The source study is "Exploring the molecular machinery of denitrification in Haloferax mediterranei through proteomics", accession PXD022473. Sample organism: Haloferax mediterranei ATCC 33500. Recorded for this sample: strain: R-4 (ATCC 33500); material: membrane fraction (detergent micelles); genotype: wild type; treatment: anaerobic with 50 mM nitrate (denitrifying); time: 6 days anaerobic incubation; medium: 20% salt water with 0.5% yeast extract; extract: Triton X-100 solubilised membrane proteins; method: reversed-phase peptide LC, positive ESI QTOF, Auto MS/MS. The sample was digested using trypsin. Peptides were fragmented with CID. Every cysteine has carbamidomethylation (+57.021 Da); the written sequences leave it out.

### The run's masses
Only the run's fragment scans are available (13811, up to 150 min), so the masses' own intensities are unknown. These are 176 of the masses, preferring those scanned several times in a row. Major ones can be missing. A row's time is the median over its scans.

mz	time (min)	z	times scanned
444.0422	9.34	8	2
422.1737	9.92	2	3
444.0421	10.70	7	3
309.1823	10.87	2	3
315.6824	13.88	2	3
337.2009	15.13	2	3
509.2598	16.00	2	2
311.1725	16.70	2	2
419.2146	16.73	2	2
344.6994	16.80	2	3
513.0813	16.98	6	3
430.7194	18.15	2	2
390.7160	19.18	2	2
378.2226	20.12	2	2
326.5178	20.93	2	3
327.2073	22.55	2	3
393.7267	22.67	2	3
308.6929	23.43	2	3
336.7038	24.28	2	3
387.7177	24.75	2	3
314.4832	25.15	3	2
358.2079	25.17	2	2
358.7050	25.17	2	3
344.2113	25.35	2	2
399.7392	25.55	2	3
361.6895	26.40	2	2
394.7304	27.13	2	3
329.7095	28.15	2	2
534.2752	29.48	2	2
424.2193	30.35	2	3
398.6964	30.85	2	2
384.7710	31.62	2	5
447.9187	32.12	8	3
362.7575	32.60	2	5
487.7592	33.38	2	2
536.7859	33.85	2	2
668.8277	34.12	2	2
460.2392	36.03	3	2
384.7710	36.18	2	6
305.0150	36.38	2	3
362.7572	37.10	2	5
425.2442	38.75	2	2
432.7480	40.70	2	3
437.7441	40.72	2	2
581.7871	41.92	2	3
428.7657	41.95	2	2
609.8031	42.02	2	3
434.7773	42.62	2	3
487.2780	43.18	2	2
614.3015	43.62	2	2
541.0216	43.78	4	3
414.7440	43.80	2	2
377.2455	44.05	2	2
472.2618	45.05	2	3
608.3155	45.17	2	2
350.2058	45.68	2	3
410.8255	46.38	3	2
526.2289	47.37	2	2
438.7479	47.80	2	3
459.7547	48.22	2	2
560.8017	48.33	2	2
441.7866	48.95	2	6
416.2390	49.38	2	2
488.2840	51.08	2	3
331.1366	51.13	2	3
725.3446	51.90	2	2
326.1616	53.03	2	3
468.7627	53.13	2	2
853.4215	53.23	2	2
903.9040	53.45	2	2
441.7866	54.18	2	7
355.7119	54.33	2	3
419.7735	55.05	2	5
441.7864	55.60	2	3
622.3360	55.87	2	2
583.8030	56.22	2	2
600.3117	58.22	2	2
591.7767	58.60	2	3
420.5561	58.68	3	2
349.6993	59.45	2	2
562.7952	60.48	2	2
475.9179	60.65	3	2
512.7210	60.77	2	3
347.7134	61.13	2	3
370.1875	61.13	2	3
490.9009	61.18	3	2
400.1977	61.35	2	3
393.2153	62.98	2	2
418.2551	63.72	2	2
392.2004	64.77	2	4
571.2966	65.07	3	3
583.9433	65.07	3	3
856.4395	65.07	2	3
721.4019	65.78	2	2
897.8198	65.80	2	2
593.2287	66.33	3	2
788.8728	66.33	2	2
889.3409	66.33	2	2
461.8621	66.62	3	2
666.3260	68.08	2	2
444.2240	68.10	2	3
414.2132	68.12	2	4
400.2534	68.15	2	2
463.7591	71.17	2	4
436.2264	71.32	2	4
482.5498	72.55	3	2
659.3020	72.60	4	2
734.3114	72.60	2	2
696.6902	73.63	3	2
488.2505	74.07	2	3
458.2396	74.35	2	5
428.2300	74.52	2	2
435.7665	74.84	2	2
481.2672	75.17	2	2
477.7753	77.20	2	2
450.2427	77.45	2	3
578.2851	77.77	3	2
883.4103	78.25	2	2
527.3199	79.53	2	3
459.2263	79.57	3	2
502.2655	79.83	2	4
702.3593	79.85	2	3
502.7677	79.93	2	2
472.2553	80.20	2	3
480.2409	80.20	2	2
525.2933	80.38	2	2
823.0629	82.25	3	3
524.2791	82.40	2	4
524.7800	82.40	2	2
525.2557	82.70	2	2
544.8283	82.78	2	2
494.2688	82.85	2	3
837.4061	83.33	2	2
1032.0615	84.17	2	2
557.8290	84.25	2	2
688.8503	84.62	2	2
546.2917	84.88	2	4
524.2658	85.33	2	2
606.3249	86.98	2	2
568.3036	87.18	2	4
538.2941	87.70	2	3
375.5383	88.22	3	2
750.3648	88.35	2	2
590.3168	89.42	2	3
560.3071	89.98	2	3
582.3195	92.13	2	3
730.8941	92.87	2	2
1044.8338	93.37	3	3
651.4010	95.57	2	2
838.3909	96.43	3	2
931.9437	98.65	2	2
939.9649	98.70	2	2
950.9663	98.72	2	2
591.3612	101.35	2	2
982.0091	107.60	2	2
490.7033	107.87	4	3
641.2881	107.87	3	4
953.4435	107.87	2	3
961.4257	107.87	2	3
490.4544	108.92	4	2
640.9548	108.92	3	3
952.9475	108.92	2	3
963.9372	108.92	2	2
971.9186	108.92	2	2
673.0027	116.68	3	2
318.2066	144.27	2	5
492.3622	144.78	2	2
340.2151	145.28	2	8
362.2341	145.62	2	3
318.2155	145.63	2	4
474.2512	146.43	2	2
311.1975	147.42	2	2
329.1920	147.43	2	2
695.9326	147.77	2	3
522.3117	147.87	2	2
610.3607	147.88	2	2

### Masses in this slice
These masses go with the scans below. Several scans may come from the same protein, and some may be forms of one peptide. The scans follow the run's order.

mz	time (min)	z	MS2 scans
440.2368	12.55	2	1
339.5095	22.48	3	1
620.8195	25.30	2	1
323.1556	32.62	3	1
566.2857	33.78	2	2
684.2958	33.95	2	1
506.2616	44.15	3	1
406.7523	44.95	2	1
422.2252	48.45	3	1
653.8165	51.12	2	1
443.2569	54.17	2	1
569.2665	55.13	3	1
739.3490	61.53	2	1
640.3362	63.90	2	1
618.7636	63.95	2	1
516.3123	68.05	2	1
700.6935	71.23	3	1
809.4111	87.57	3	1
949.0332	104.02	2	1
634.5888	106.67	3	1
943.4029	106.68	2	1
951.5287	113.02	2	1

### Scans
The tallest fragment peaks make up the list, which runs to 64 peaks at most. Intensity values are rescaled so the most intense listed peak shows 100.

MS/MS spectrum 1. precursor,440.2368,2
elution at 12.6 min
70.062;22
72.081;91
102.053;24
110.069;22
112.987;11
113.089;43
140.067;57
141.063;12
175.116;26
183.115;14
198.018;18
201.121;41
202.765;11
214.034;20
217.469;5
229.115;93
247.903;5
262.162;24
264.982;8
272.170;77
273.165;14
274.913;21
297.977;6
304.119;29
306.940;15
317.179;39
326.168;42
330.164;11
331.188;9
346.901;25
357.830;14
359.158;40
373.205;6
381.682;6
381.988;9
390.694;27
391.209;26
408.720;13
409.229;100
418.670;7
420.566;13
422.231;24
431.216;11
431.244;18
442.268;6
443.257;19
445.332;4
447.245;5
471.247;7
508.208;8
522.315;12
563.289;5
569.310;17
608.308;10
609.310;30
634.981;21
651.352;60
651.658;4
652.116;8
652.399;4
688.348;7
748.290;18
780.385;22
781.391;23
Peptide matches: {"VEEIHPR": 0.99}
Annotation: y_1 at 175.116; y_2 at 272.170; y_3 at 409.229; y_4 at 522.315; y_5 at 651.352; y_6 at 780.385; y_6(2+) at 390.694; b_2 at 229.115; b_4 at 471.247; b_5 at 608.308; y_5-18(2+) at 317.179; a_2 at 201.121; a_3 at 330.164; immonium P at 70.062; immonium V at 72.081; immonium E at 102.053; immonium H at 110.069

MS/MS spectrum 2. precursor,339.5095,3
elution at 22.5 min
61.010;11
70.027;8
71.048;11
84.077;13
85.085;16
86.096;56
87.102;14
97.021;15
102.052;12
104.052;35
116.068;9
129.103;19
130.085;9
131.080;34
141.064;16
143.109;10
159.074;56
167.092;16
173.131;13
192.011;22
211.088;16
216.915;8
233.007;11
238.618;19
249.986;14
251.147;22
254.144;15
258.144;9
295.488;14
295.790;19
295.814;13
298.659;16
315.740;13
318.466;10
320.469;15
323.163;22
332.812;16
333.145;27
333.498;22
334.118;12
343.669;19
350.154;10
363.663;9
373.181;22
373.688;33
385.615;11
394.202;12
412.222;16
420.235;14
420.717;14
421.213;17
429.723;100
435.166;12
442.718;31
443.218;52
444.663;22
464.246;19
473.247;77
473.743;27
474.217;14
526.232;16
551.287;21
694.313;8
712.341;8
Peptide matches: {"ASLGHMVSSK": 0.90}
Annotation: y_4 at 420.235; y_5 at 551.287; y_7(2+) at 373.181; y_8(2+) at 429.723; b_2 at 159.074; y_1-17 at 130.085; y_8-18(2+) at 420.717; y_8-17(2+) at 421.213; b_2-18 at 141.064; b_3-18 at 254.144; a_2 at 131.080; p-18(3+) at 333.498; internal SLG at 258.144; immonium L/I at 86.096; immonium M at 104.052

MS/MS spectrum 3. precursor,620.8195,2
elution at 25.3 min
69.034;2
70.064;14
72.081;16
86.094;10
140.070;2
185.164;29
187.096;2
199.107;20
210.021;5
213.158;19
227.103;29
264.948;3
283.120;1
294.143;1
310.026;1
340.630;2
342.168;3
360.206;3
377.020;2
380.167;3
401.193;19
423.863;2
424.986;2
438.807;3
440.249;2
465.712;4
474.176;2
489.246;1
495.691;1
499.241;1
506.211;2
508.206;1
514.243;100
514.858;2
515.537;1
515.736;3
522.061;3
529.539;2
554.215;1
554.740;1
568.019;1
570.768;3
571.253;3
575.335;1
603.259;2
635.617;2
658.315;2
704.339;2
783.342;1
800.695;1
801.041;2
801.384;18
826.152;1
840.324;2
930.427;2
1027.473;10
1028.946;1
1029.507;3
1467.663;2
Peptide matches: unidentified

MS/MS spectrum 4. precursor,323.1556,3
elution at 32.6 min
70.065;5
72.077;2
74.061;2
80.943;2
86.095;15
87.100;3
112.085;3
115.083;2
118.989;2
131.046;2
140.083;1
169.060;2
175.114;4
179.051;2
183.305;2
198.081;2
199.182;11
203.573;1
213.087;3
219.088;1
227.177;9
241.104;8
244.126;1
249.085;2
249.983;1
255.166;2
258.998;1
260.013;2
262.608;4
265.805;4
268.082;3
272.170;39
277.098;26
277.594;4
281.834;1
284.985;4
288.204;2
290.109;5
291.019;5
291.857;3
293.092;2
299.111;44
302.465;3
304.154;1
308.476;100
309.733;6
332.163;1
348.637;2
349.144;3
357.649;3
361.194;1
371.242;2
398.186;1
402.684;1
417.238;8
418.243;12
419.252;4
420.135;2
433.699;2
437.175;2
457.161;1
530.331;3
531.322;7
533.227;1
Peptide matches: none found

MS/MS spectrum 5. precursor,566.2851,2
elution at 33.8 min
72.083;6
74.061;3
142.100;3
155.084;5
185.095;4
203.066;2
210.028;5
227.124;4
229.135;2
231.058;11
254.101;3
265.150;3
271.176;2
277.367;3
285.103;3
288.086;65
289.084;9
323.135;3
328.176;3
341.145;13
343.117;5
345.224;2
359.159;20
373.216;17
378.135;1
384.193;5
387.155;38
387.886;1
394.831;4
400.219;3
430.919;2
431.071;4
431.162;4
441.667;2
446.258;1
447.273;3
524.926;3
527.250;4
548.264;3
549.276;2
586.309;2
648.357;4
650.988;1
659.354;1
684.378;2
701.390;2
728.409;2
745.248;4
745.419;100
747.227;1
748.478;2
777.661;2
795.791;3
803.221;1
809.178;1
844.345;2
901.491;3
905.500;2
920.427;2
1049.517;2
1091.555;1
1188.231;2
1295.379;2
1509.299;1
Peptide matches: {"DDGVPTTTGIR": 0.95}
Annotation: y_3 at 345.224; y_6 at 648.357; y_7 at 745.419; y_7(2+) at 373.216; b_2 at 231.058; b_3 at 288.086; b_4 at 387.155; y_2-17 at 271.176; a_2 at 203.066; immonium V at 72.083; immonium T at 74.061

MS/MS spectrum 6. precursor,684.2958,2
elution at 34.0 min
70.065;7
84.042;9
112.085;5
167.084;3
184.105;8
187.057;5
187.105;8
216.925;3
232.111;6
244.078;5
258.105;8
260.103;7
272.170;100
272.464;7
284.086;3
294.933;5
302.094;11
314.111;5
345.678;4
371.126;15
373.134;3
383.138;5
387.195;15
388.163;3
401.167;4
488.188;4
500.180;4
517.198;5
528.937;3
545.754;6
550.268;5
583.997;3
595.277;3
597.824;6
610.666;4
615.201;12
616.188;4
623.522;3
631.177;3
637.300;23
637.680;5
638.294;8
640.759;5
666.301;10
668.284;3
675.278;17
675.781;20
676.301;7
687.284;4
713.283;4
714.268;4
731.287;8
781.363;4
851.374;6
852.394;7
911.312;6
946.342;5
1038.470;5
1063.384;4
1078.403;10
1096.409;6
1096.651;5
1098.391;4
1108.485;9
Peptide matches: {"QMAGEDVSYDPR": 0.99}
Annotation: y_2 at 272.170; y_3 at 387.195; y_4 at 550.268; y_5 at 637.300; y_7 at 851.374; y_10 at 1108.485; b_2 at 260.103; b_4 at 388.163; b_5 at 517.198; b_7 at 731.287; b_10 at 1096.409; y_10-18(2+) at 545.754; b_3-17 at 314.111; b_5-17 at 500.180; b_6-17 at 615.201; b_7-18 at 713.283; b_7-17 at 714.268; b_10-18 at 1078.403; a_2 at 232.111; p-18(2+) at 675.278; p-17(2+) at 675.781; internal VS at 187.105; internal AGE at 258.105; internal GED-18 at 284.086; internal GED at 302.094; internal AGED at 373.134; immonium P at 70.065; immonium R-17 at 112.085

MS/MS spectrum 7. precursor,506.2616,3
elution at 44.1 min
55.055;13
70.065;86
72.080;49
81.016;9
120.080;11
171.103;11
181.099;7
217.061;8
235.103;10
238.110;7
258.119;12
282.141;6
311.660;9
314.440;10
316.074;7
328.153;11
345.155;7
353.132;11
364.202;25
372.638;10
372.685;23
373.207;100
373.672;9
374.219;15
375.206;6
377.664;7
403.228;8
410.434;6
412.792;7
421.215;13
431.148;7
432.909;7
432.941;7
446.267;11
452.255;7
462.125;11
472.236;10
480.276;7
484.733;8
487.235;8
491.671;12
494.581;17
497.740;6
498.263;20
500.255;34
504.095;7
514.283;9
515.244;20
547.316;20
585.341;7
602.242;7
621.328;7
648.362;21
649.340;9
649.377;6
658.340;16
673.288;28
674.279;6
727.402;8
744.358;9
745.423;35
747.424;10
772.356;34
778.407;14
Compared with scan 5, the neutral mass is about 385.21 Da heavier. Recurring here: that scan's y_6, y_7 and y_7(2+). Shifted by that mass: that scan's b_3 to 673.288 (b_6 here), b_4 to 772.356 (b_7 here).
Peptide matches: {"AWKDDGVPTTTGIR": 0.90}
Annotation: y_4 at 446.267; y_5 at 547.316; y_6 at 648.362; y_7 at 745.423; y_7(2+) at 373.207; b_2 at 258.119; b_6 at 673.288; b_7 at 772.356; y_7-18 at 727.402; y_7-18(2+) at 364.202; y_12-18(2+) at 621.328; a_7 at 744.358; p-18(3+) at 500.255; immonium P at 70.065; immonium V at 72.080

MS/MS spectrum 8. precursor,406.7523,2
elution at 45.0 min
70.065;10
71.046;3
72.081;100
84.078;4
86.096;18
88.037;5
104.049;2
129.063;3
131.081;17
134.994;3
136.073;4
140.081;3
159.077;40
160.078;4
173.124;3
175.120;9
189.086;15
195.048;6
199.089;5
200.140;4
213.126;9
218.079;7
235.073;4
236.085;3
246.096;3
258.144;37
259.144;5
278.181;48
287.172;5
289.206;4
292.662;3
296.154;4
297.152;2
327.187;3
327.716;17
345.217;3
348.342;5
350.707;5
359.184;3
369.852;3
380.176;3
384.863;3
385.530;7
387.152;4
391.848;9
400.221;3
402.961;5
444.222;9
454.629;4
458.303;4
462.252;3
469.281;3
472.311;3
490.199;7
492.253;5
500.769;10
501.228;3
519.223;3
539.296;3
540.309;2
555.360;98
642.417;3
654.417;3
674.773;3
Peptide matches: {"SAVPLGIR": 0.85}
Annotation: y_1 at 175.120; y_3 at 345.217; y_4 at 458.303; y_5 at 555.360; y_5(2+) at 278.181; y_6 at 654.417; y_6(2+) at 327.716; b_2 at 159.077; b_3 at 258.144; a_2 at 131.081; immonium P at 70.065; immonium V at 72.081; immonium L/I at 86.096

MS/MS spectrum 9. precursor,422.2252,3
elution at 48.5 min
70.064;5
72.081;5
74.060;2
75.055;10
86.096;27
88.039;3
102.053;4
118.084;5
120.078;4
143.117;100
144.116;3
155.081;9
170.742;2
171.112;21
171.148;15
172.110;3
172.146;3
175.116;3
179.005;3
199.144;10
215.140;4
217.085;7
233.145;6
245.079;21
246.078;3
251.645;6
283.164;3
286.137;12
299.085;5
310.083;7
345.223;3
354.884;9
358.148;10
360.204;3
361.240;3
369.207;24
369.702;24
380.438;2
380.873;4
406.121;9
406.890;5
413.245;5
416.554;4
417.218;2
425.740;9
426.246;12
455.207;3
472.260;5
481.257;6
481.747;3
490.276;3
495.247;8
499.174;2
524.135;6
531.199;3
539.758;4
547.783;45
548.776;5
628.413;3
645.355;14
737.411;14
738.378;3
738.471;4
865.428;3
Peptide matches: {"GIDELPGTHLGR": 0.98}
Annotation: y_1 at 175.116; y_3 at 345.223; y_7 at 737.411; y_7(2+) at 369.207; y_8(2+) at 425.740; y_9(2+) at 490.276; y_10(2+) at 547.783; b_2 at 171.112; b_3 at 286.137; y_5-18(2+) at 283.164; y_7-18(2+) at 360.204; y_9-18(2+) at 481.257; y_9-17(2+) at 481.747; a_2 at 143.117; p-17(3+) at 416.554; internal PG at 155.081; immonium P at 70.064; immonium T at 74.060; immonium L/I at 86.096; immonium D at 88.039; immonium E at 102.053

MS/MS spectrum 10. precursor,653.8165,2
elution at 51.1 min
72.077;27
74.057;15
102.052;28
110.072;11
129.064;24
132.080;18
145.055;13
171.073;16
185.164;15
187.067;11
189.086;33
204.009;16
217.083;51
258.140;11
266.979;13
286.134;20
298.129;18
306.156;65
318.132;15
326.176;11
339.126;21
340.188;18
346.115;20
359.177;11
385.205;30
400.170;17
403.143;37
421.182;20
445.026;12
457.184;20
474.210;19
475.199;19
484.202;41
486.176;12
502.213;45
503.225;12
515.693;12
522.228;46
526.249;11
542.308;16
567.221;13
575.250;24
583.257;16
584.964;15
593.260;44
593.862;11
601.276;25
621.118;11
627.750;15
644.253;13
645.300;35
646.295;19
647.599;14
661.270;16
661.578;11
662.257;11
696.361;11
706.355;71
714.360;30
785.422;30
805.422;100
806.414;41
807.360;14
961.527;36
Peptide matches: {"TDEGVVLATDMR": 0.99}
Annotation: y_2 at 306.156; y_3 at 421.182; y_4 at 522.228; y_5 at 593.260; y_6 at 706.355; y_7 at 805.422; y_9 at 961.527; b_2 at 217.083; b_3 at 346.115; b_4 at 403.143; b_5 at 502.213; b_6 at 601.276; b_7 at 714.360; y_5-18 at 575.250; b_5-18 at 484.202; b_6-18 at 583.257; b_7-18 at 696.361; a_2 at 189.086; a_3 at 318.132; p-17(2+) at 645.300; internal EGVV at 385.205

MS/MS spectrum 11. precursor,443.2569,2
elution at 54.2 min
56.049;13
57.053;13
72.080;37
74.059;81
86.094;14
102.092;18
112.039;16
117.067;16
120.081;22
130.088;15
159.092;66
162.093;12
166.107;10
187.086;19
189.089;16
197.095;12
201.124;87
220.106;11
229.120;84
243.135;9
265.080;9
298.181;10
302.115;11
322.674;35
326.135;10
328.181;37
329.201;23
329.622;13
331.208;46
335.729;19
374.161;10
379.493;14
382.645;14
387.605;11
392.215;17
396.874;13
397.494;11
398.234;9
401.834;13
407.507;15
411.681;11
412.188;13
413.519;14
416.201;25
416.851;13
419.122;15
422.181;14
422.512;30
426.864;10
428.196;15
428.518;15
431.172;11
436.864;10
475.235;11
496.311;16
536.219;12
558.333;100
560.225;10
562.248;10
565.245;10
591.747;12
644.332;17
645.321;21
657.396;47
Peptide matches: unknown

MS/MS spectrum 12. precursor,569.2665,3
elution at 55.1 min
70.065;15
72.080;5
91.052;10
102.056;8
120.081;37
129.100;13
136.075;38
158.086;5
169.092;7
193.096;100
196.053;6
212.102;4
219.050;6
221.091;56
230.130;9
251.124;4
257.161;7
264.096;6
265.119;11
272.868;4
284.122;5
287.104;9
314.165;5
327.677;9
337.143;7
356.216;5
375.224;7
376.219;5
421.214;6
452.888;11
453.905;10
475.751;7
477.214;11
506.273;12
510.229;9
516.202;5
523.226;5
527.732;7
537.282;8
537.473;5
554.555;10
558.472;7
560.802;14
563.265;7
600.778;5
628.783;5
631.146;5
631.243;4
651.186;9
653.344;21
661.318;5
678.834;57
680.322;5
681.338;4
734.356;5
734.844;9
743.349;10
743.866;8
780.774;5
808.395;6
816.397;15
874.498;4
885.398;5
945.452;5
Peptide matches: {"GYEPADKEYFMTVR": 0.99}
Annotation: y_4 at 506.273; y_5 at 653.344; y_6 at 816.397; y_7 at 945.452; y_8(2+) at 537.282; y_11(2+) at 678.834; y_11(3+) at 452.888; y_12(2+) at 743.349; b_2 at 221.091; y_2-17 at 257.161; y_12-18(2+) at 734.356; y_12-17(2+) at 734.844; a_2 at 193.096; p-18(3+) at 563.265; internal PAD at 284.122; immonium P at 70.065; immonium V at 72.080; immonium E at 102.056; immonium F at 120.081; immonium Y at 136.075

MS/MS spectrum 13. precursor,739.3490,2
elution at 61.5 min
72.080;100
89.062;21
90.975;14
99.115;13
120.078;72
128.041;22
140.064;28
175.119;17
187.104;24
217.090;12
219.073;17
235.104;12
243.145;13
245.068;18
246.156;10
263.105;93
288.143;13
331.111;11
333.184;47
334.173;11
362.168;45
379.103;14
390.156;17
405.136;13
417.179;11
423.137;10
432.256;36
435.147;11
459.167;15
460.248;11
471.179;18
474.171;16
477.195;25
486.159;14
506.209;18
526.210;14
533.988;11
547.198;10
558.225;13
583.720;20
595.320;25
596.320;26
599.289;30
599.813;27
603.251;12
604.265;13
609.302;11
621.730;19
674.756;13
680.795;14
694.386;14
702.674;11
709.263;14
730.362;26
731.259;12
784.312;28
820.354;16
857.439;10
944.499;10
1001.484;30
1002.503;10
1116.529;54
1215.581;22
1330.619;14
Peptide matches: {"FDVDGSYVYVSAR": 0.99}
Annotation: y_1 at 175.119; y_2 at 246.156; y_3 at 333.184; y_4 at 432.256; y_5 at 595.320; y_6 at 694.386; y_7 at 857.439; y_8 at 944.499; y_10 at 1116.529; y_11 at 1215.581; y_12 at 1330.619; b_2 at 263.105; b_3 at 362.168; b_4 at 477.195; b_7 at 784.312; y_11-18(2+) at 599.289; b_6-18 at 603.251; a_2 at 235.104; a_3 at 334.173; immonium V at 72.080; immonium F at 120.078

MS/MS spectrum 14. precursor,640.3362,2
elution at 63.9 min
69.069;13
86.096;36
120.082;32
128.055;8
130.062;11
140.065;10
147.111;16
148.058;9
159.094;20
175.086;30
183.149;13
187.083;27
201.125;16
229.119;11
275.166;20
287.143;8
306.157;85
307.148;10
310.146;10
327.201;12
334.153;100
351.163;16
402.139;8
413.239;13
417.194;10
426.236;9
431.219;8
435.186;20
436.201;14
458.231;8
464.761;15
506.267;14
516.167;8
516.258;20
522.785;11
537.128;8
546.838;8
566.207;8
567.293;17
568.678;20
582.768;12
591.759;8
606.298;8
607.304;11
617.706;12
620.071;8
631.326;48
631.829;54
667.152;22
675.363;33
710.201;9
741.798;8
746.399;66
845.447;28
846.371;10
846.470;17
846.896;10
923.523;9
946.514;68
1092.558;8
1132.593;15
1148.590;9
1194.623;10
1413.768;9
Peptide matches: {"FWTVAGTELQK": 0.99}
Annotation: y_1 at 147.111; y_6 at 675.363; y_7 at 746.399; y_9 at 946.514; y_10 at 1132.593; b_2 at 334.153; b_4-18 at 516.258; a_2 at 306.157; p-18(2+) at 631.326; immonium L/I at 86.096; immonium F at 120.082; p-18(2+)+i at 631.829

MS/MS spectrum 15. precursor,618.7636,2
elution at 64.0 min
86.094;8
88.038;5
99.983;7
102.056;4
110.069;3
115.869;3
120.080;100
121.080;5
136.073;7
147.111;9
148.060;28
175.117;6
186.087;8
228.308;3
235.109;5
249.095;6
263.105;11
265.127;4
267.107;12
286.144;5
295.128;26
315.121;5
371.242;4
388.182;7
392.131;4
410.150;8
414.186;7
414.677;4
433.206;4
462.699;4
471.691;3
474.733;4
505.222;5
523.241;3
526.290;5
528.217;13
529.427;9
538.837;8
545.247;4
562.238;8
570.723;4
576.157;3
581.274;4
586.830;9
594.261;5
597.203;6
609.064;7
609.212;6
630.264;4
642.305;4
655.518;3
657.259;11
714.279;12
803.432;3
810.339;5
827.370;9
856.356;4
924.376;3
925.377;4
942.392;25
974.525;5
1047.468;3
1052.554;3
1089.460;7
Peptide matches: {"HENFEGLDFE": 0.99}
Annotation: y_1 at 148.060; y_2 at 295.128; y_3 at 410.150; y_4 at 523.241; y_7 at 856.356; b_2 at 267.107; b_4 at 528.217; b_5 at 657.259; b_6 at 714.279; b_7 at 827.370; b_7(2+) at 414.186; b_8 at 942.392; b_9 at 1089.460; y_4-18 at 505.222; b_2-18 at 249.095; b_7-17 at 810.339; b_8-18 at 924.376; b_8-18(2+) at 462.699; internal GLDF at 433.206; immonium L/I at 86.094; immonium D at 88.038; immonium H at 110.069; immonium F at 120.080

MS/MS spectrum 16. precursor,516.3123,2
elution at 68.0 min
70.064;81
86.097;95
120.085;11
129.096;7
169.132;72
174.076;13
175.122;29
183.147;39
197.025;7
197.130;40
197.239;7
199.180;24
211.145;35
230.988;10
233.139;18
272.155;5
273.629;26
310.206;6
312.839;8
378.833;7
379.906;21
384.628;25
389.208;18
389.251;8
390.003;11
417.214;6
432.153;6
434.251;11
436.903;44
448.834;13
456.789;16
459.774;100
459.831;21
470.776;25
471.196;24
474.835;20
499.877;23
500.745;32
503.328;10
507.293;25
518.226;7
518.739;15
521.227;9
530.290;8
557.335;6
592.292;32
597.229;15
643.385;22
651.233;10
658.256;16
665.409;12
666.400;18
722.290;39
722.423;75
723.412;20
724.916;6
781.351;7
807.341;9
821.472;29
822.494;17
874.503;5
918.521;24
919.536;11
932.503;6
Peptide matches: {"IPVGYLLTR": 0.99}
Annotation: y_1 at 175.122; y_3 at 389.251; y_5 at 665.409; y_6 at 722.423; y_7 at 821.472; y_8(2+) at 459.774; b_2 at 211.145; b_5 at 530.290; b_6 at 643.385; a_2 at 183.147; internal PVGY at 417.214; immonium P at 70.064; immonium L/I at 86.097

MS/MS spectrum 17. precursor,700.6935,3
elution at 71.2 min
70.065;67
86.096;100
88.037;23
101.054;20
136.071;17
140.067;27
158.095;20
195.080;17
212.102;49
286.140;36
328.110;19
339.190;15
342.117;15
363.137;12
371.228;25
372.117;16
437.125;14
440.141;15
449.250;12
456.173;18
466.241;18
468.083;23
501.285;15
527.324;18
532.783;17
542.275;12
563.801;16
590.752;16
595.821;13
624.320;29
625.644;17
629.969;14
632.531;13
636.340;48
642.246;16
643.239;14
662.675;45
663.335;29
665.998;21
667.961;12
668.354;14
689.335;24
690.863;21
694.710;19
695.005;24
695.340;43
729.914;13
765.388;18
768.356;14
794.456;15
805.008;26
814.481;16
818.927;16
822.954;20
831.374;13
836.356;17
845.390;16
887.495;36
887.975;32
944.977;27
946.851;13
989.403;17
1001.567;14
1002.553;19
Peptide matches: {"NPDEGELRPTLIEAVQYR": 0.90}
Annotation: y_3 at 466.241; y_5 at 636.340; y_6 at 765.388; y_12(2+) at 729.914; y_13(2+) at 794.456; y_14(2+) at 822.954; y_15(2+) at 887.495; y_16(2+) at 944.977; b_2 at 212.102; b_4 at 456.173; b_6 at 642.246; b_12(2+) at 668.354; y_1-17 at 158.095; b_2-17 at 195.080; immonium P at 70.065; immonium L/I at 86.096

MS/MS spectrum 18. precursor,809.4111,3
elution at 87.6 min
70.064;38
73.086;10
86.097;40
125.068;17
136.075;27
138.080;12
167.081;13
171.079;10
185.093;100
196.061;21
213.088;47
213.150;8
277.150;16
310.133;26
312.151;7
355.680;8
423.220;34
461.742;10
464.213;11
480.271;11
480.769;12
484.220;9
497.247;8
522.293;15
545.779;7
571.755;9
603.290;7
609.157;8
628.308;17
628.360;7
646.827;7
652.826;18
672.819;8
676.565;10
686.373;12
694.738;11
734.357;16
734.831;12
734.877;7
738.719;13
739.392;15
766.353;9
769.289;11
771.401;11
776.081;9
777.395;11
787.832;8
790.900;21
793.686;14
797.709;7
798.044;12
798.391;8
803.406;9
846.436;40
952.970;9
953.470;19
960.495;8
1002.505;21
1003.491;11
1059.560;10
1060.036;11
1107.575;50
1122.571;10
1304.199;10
Peptide matches: {"DPPLVEDRPDAVYLPAITEGMK": 0.90}
Annotation: y_4 at 464.213; y_8 at 846.436; y_9(2+) at 480.271; y_10 at 1122.571; y_17(2+) at 952.970; y_18(2+) at 1002.505; y_20(2+) at 1107.575; y_20(3+) at 738.719; b_2 at 213.088; b_4 at 423.220; b_5 at 522.293; b_7 at 766.353; b_8(2+) at 461.742; b_11(2+) at 603.290; b_12(2+) at 652.826; b_13(2+) at 734.357; b_14(2+) at 790.900; a_2 at 185.093; p-18(3+) at 803.406; immonium P at 70.064; immonium L/I at 86.097; immonium Y at 136.075; y_9(2+)+i at 480.769; y_17(2+)+i at 953.470

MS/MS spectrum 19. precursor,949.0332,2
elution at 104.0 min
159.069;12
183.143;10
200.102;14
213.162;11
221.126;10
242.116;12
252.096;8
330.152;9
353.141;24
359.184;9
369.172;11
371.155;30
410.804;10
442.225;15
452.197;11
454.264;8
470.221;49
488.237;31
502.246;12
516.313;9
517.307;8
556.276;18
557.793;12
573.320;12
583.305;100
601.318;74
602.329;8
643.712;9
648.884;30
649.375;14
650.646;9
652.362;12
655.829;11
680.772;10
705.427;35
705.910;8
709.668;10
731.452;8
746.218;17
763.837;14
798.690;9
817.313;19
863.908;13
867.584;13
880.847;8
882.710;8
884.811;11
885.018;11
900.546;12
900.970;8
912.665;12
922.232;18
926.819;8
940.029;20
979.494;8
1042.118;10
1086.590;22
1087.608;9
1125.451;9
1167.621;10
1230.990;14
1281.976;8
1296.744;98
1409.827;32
Peptide matches: {"ETGTVLPIDAGLTIEVLR": 0.90}
Annotation: y_4 at 516.313; y_8 at 900.546; y_12 at 1296.744; y_12(2+) at 648.884; y_13 at 1409.827; y_13(2+) at 705.427; b_5 at 488.237; b_6 at 601.318; b_12 at 1167.621; b_4-18 at 371.155; b_5-18 at 470.221; b_6-18 at 583.305; b_10-18 at 979.494; a_6 at 573.320; p-18(2+) at 940.029

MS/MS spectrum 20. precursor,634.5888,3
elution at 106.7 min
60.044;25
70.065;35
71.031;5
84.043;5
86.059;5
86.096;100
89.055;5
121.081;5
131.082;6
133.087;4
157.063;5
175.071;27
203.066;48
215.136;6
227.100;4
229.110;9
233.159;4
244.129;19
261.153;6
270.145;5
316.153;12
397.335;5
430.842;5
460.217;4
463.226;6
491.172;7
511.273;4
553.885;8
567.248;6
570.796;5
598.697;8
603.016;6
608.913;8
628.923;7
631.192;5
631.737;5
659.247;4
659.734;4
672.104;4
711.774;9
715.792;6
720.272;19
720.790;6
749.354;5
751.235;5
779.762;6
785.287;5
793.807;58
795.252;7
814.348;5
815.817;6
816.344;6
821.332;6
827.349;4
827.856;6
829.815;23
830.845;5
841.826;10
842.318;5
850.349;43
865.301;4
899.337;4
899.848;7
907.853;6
Peptide matches: {"SDIFSQLMDYAGYEPQ and a calcium ion in place of two protons (+37.947 Da), position not fixed by the fragments": 0.30}
Annotation: y_2 at 244.129; y_5 at 631.192; y_7 at 865.301; b_2 at 203.066; b_3 at 316.153; b_4 at 463.226; y_2-17 at 227.100; a_1 at 60.044; a_2 at 175.071; p-17(3+) at 628.923; immonium P at 70.065; immonium Q-17 at 84.043; immonium L/I at 86.096

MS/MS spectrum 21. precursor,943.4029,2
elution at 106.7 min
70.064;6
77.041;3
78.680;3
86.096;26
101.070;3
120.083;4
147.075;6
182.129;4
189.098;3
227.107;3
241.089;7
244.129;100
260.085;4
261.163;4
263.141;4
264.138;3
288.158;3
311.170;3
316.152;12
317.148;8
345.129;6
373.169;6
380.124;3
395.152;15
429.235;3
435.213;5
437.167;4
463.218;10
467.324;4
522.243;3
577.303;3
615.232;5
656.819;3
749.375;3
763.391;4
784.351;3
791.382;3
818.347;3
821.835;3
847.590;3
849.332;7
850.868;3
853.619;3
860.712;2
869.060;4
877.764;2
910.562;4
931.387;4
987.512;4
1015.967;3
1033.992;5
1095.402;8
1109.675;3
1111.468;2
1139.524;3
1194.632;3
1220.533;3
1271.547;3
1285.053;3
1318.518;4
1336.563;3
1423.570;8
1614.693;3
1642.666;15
Peptide matches: unidentified

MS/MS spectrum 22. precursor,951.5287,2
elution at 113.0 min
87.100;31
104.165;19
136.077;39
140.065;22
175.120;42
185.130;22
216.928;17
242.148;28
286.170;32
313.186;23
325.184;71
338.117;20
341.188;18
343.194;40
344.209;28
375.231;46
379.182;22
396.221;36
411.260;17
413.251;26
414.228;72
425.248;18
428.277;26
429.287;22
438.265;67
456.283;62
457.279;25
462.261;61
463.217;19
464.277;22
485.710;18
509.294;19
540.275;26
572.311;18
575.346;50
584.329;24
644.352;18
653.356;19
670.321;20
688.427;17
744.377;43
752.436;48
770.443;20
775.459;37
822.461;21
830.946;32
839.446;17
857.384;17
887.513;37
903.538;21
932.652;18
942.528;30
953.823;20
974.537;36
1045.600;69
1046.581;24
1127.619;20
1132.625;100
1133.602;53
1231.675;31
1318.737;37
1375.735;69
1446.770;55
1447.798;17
Peptide matches: {"GALTIAGSVSAAQSLISSLR": 0.90}
Annotation: y_1 at 175.120; y_3 at 375.231; y_4 at 462.261; y_5 at 575.346; y_6 at 688.427; y_7 at 775.459; y_8 at 903.538; y_9 at 974.537; y_10 at 1045.600; y_11 at 1132.625; y_12 at 1231.675; y_13 at 1318.737; y_14 at 1375.735; y_15 at 1446.770; y_17(2+) at 830.946; y_18(2+) at 887.513; b_3 at 242.148; b_4 at 343.194; b_5 at 456.283; b_7 at 584.329; b_9 at 770.443; b_13 at 1127.619; y_17-17(2+) at 822.461; b_4-18 at 325.184; b_5-18 at 438.265; b_8-18 at 653.356; b_9-18 at 752.436; b_10-18 at 839.446; p-18(2+) at 942.528

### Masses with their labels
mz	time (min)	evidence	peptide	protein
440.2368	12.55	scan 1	VEEIHPR	psmB
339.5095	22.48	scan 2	ASLGHMVSSK	psmB
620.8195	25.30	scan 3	no label	-
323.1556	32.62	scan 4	no label	-
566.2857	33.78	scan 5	DDGVPTTTGIR	aniA
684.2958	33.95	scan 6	QMAGEDVSYDPR	aniA
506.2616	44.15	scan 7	AWKDDGVPTTTGIR	aniA
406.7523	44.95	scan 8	SAVPLGIR	DUF3054 domain-containing protein (I3R8I0)
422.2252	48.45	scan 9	GIDELPGTHLGR	Iron transporter (M0IN56)
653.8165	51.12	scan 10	TDEGVVLATDMR	psmB
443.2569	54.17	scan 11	no label	-
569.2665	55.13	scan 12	GYEPADKEYFMTVR	aniA
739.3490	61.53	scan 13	FDVDGSYVYVSAR	Iron transporter (M0IN56)
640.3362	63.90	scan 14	FWTVAGTELQK	Iron transporter (M0IN56)
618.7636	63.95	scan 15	HENFEGLDFE	psmB
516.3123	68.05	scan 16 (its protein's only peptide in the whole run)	IPVGYLLTR	MFS transporter (M0J8B3) (rests on one peptide)
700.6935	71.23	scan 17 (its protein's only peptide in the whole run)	NPDEGELRPTLIEAVQYR	pdhA1 (rests on one peptide)
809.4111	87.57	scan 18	DPPLVEDRPDAVYLPAITEGMK	Iron transporter (M0IN56)
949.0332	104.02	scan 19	ETGTVLPIDAGLTIEVLR	Iron transporter (M0IN56)
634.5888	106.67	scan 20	SDIFSQLMDYAGYEPQ + a calcium ion in place of two protons (+37.947 Da) (site open) (only a guess)	aniA, if the peptide is right
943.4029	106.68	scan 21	no label	-
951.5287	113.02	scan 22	GALTIAGSVSAAQSLISSLR	psmB

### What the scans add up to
- Scans 1, 2, 10, 15 and 22: 5 peptides of Proteasome subunit beta (psmB, I3R519). These scans cover residues 57-78, 83-109 and 236-245 of its 245 residues.
- Scans 5, 6, 7 and 12: 4 peptides of Membrane protein (aniA, I3R6M2). These scans cover residues 151-164, 209-222 and 231-242 of its 386 residues. Scan 20 may belong here too.
- Scans 9, 13, 14, 18 and 19: 5 peptides of Iron transporter (C439_18213, M0IN56). These scans cover residues 46-67, 89-99, 118-135, 242-253 and 272-284 of its 369 residues.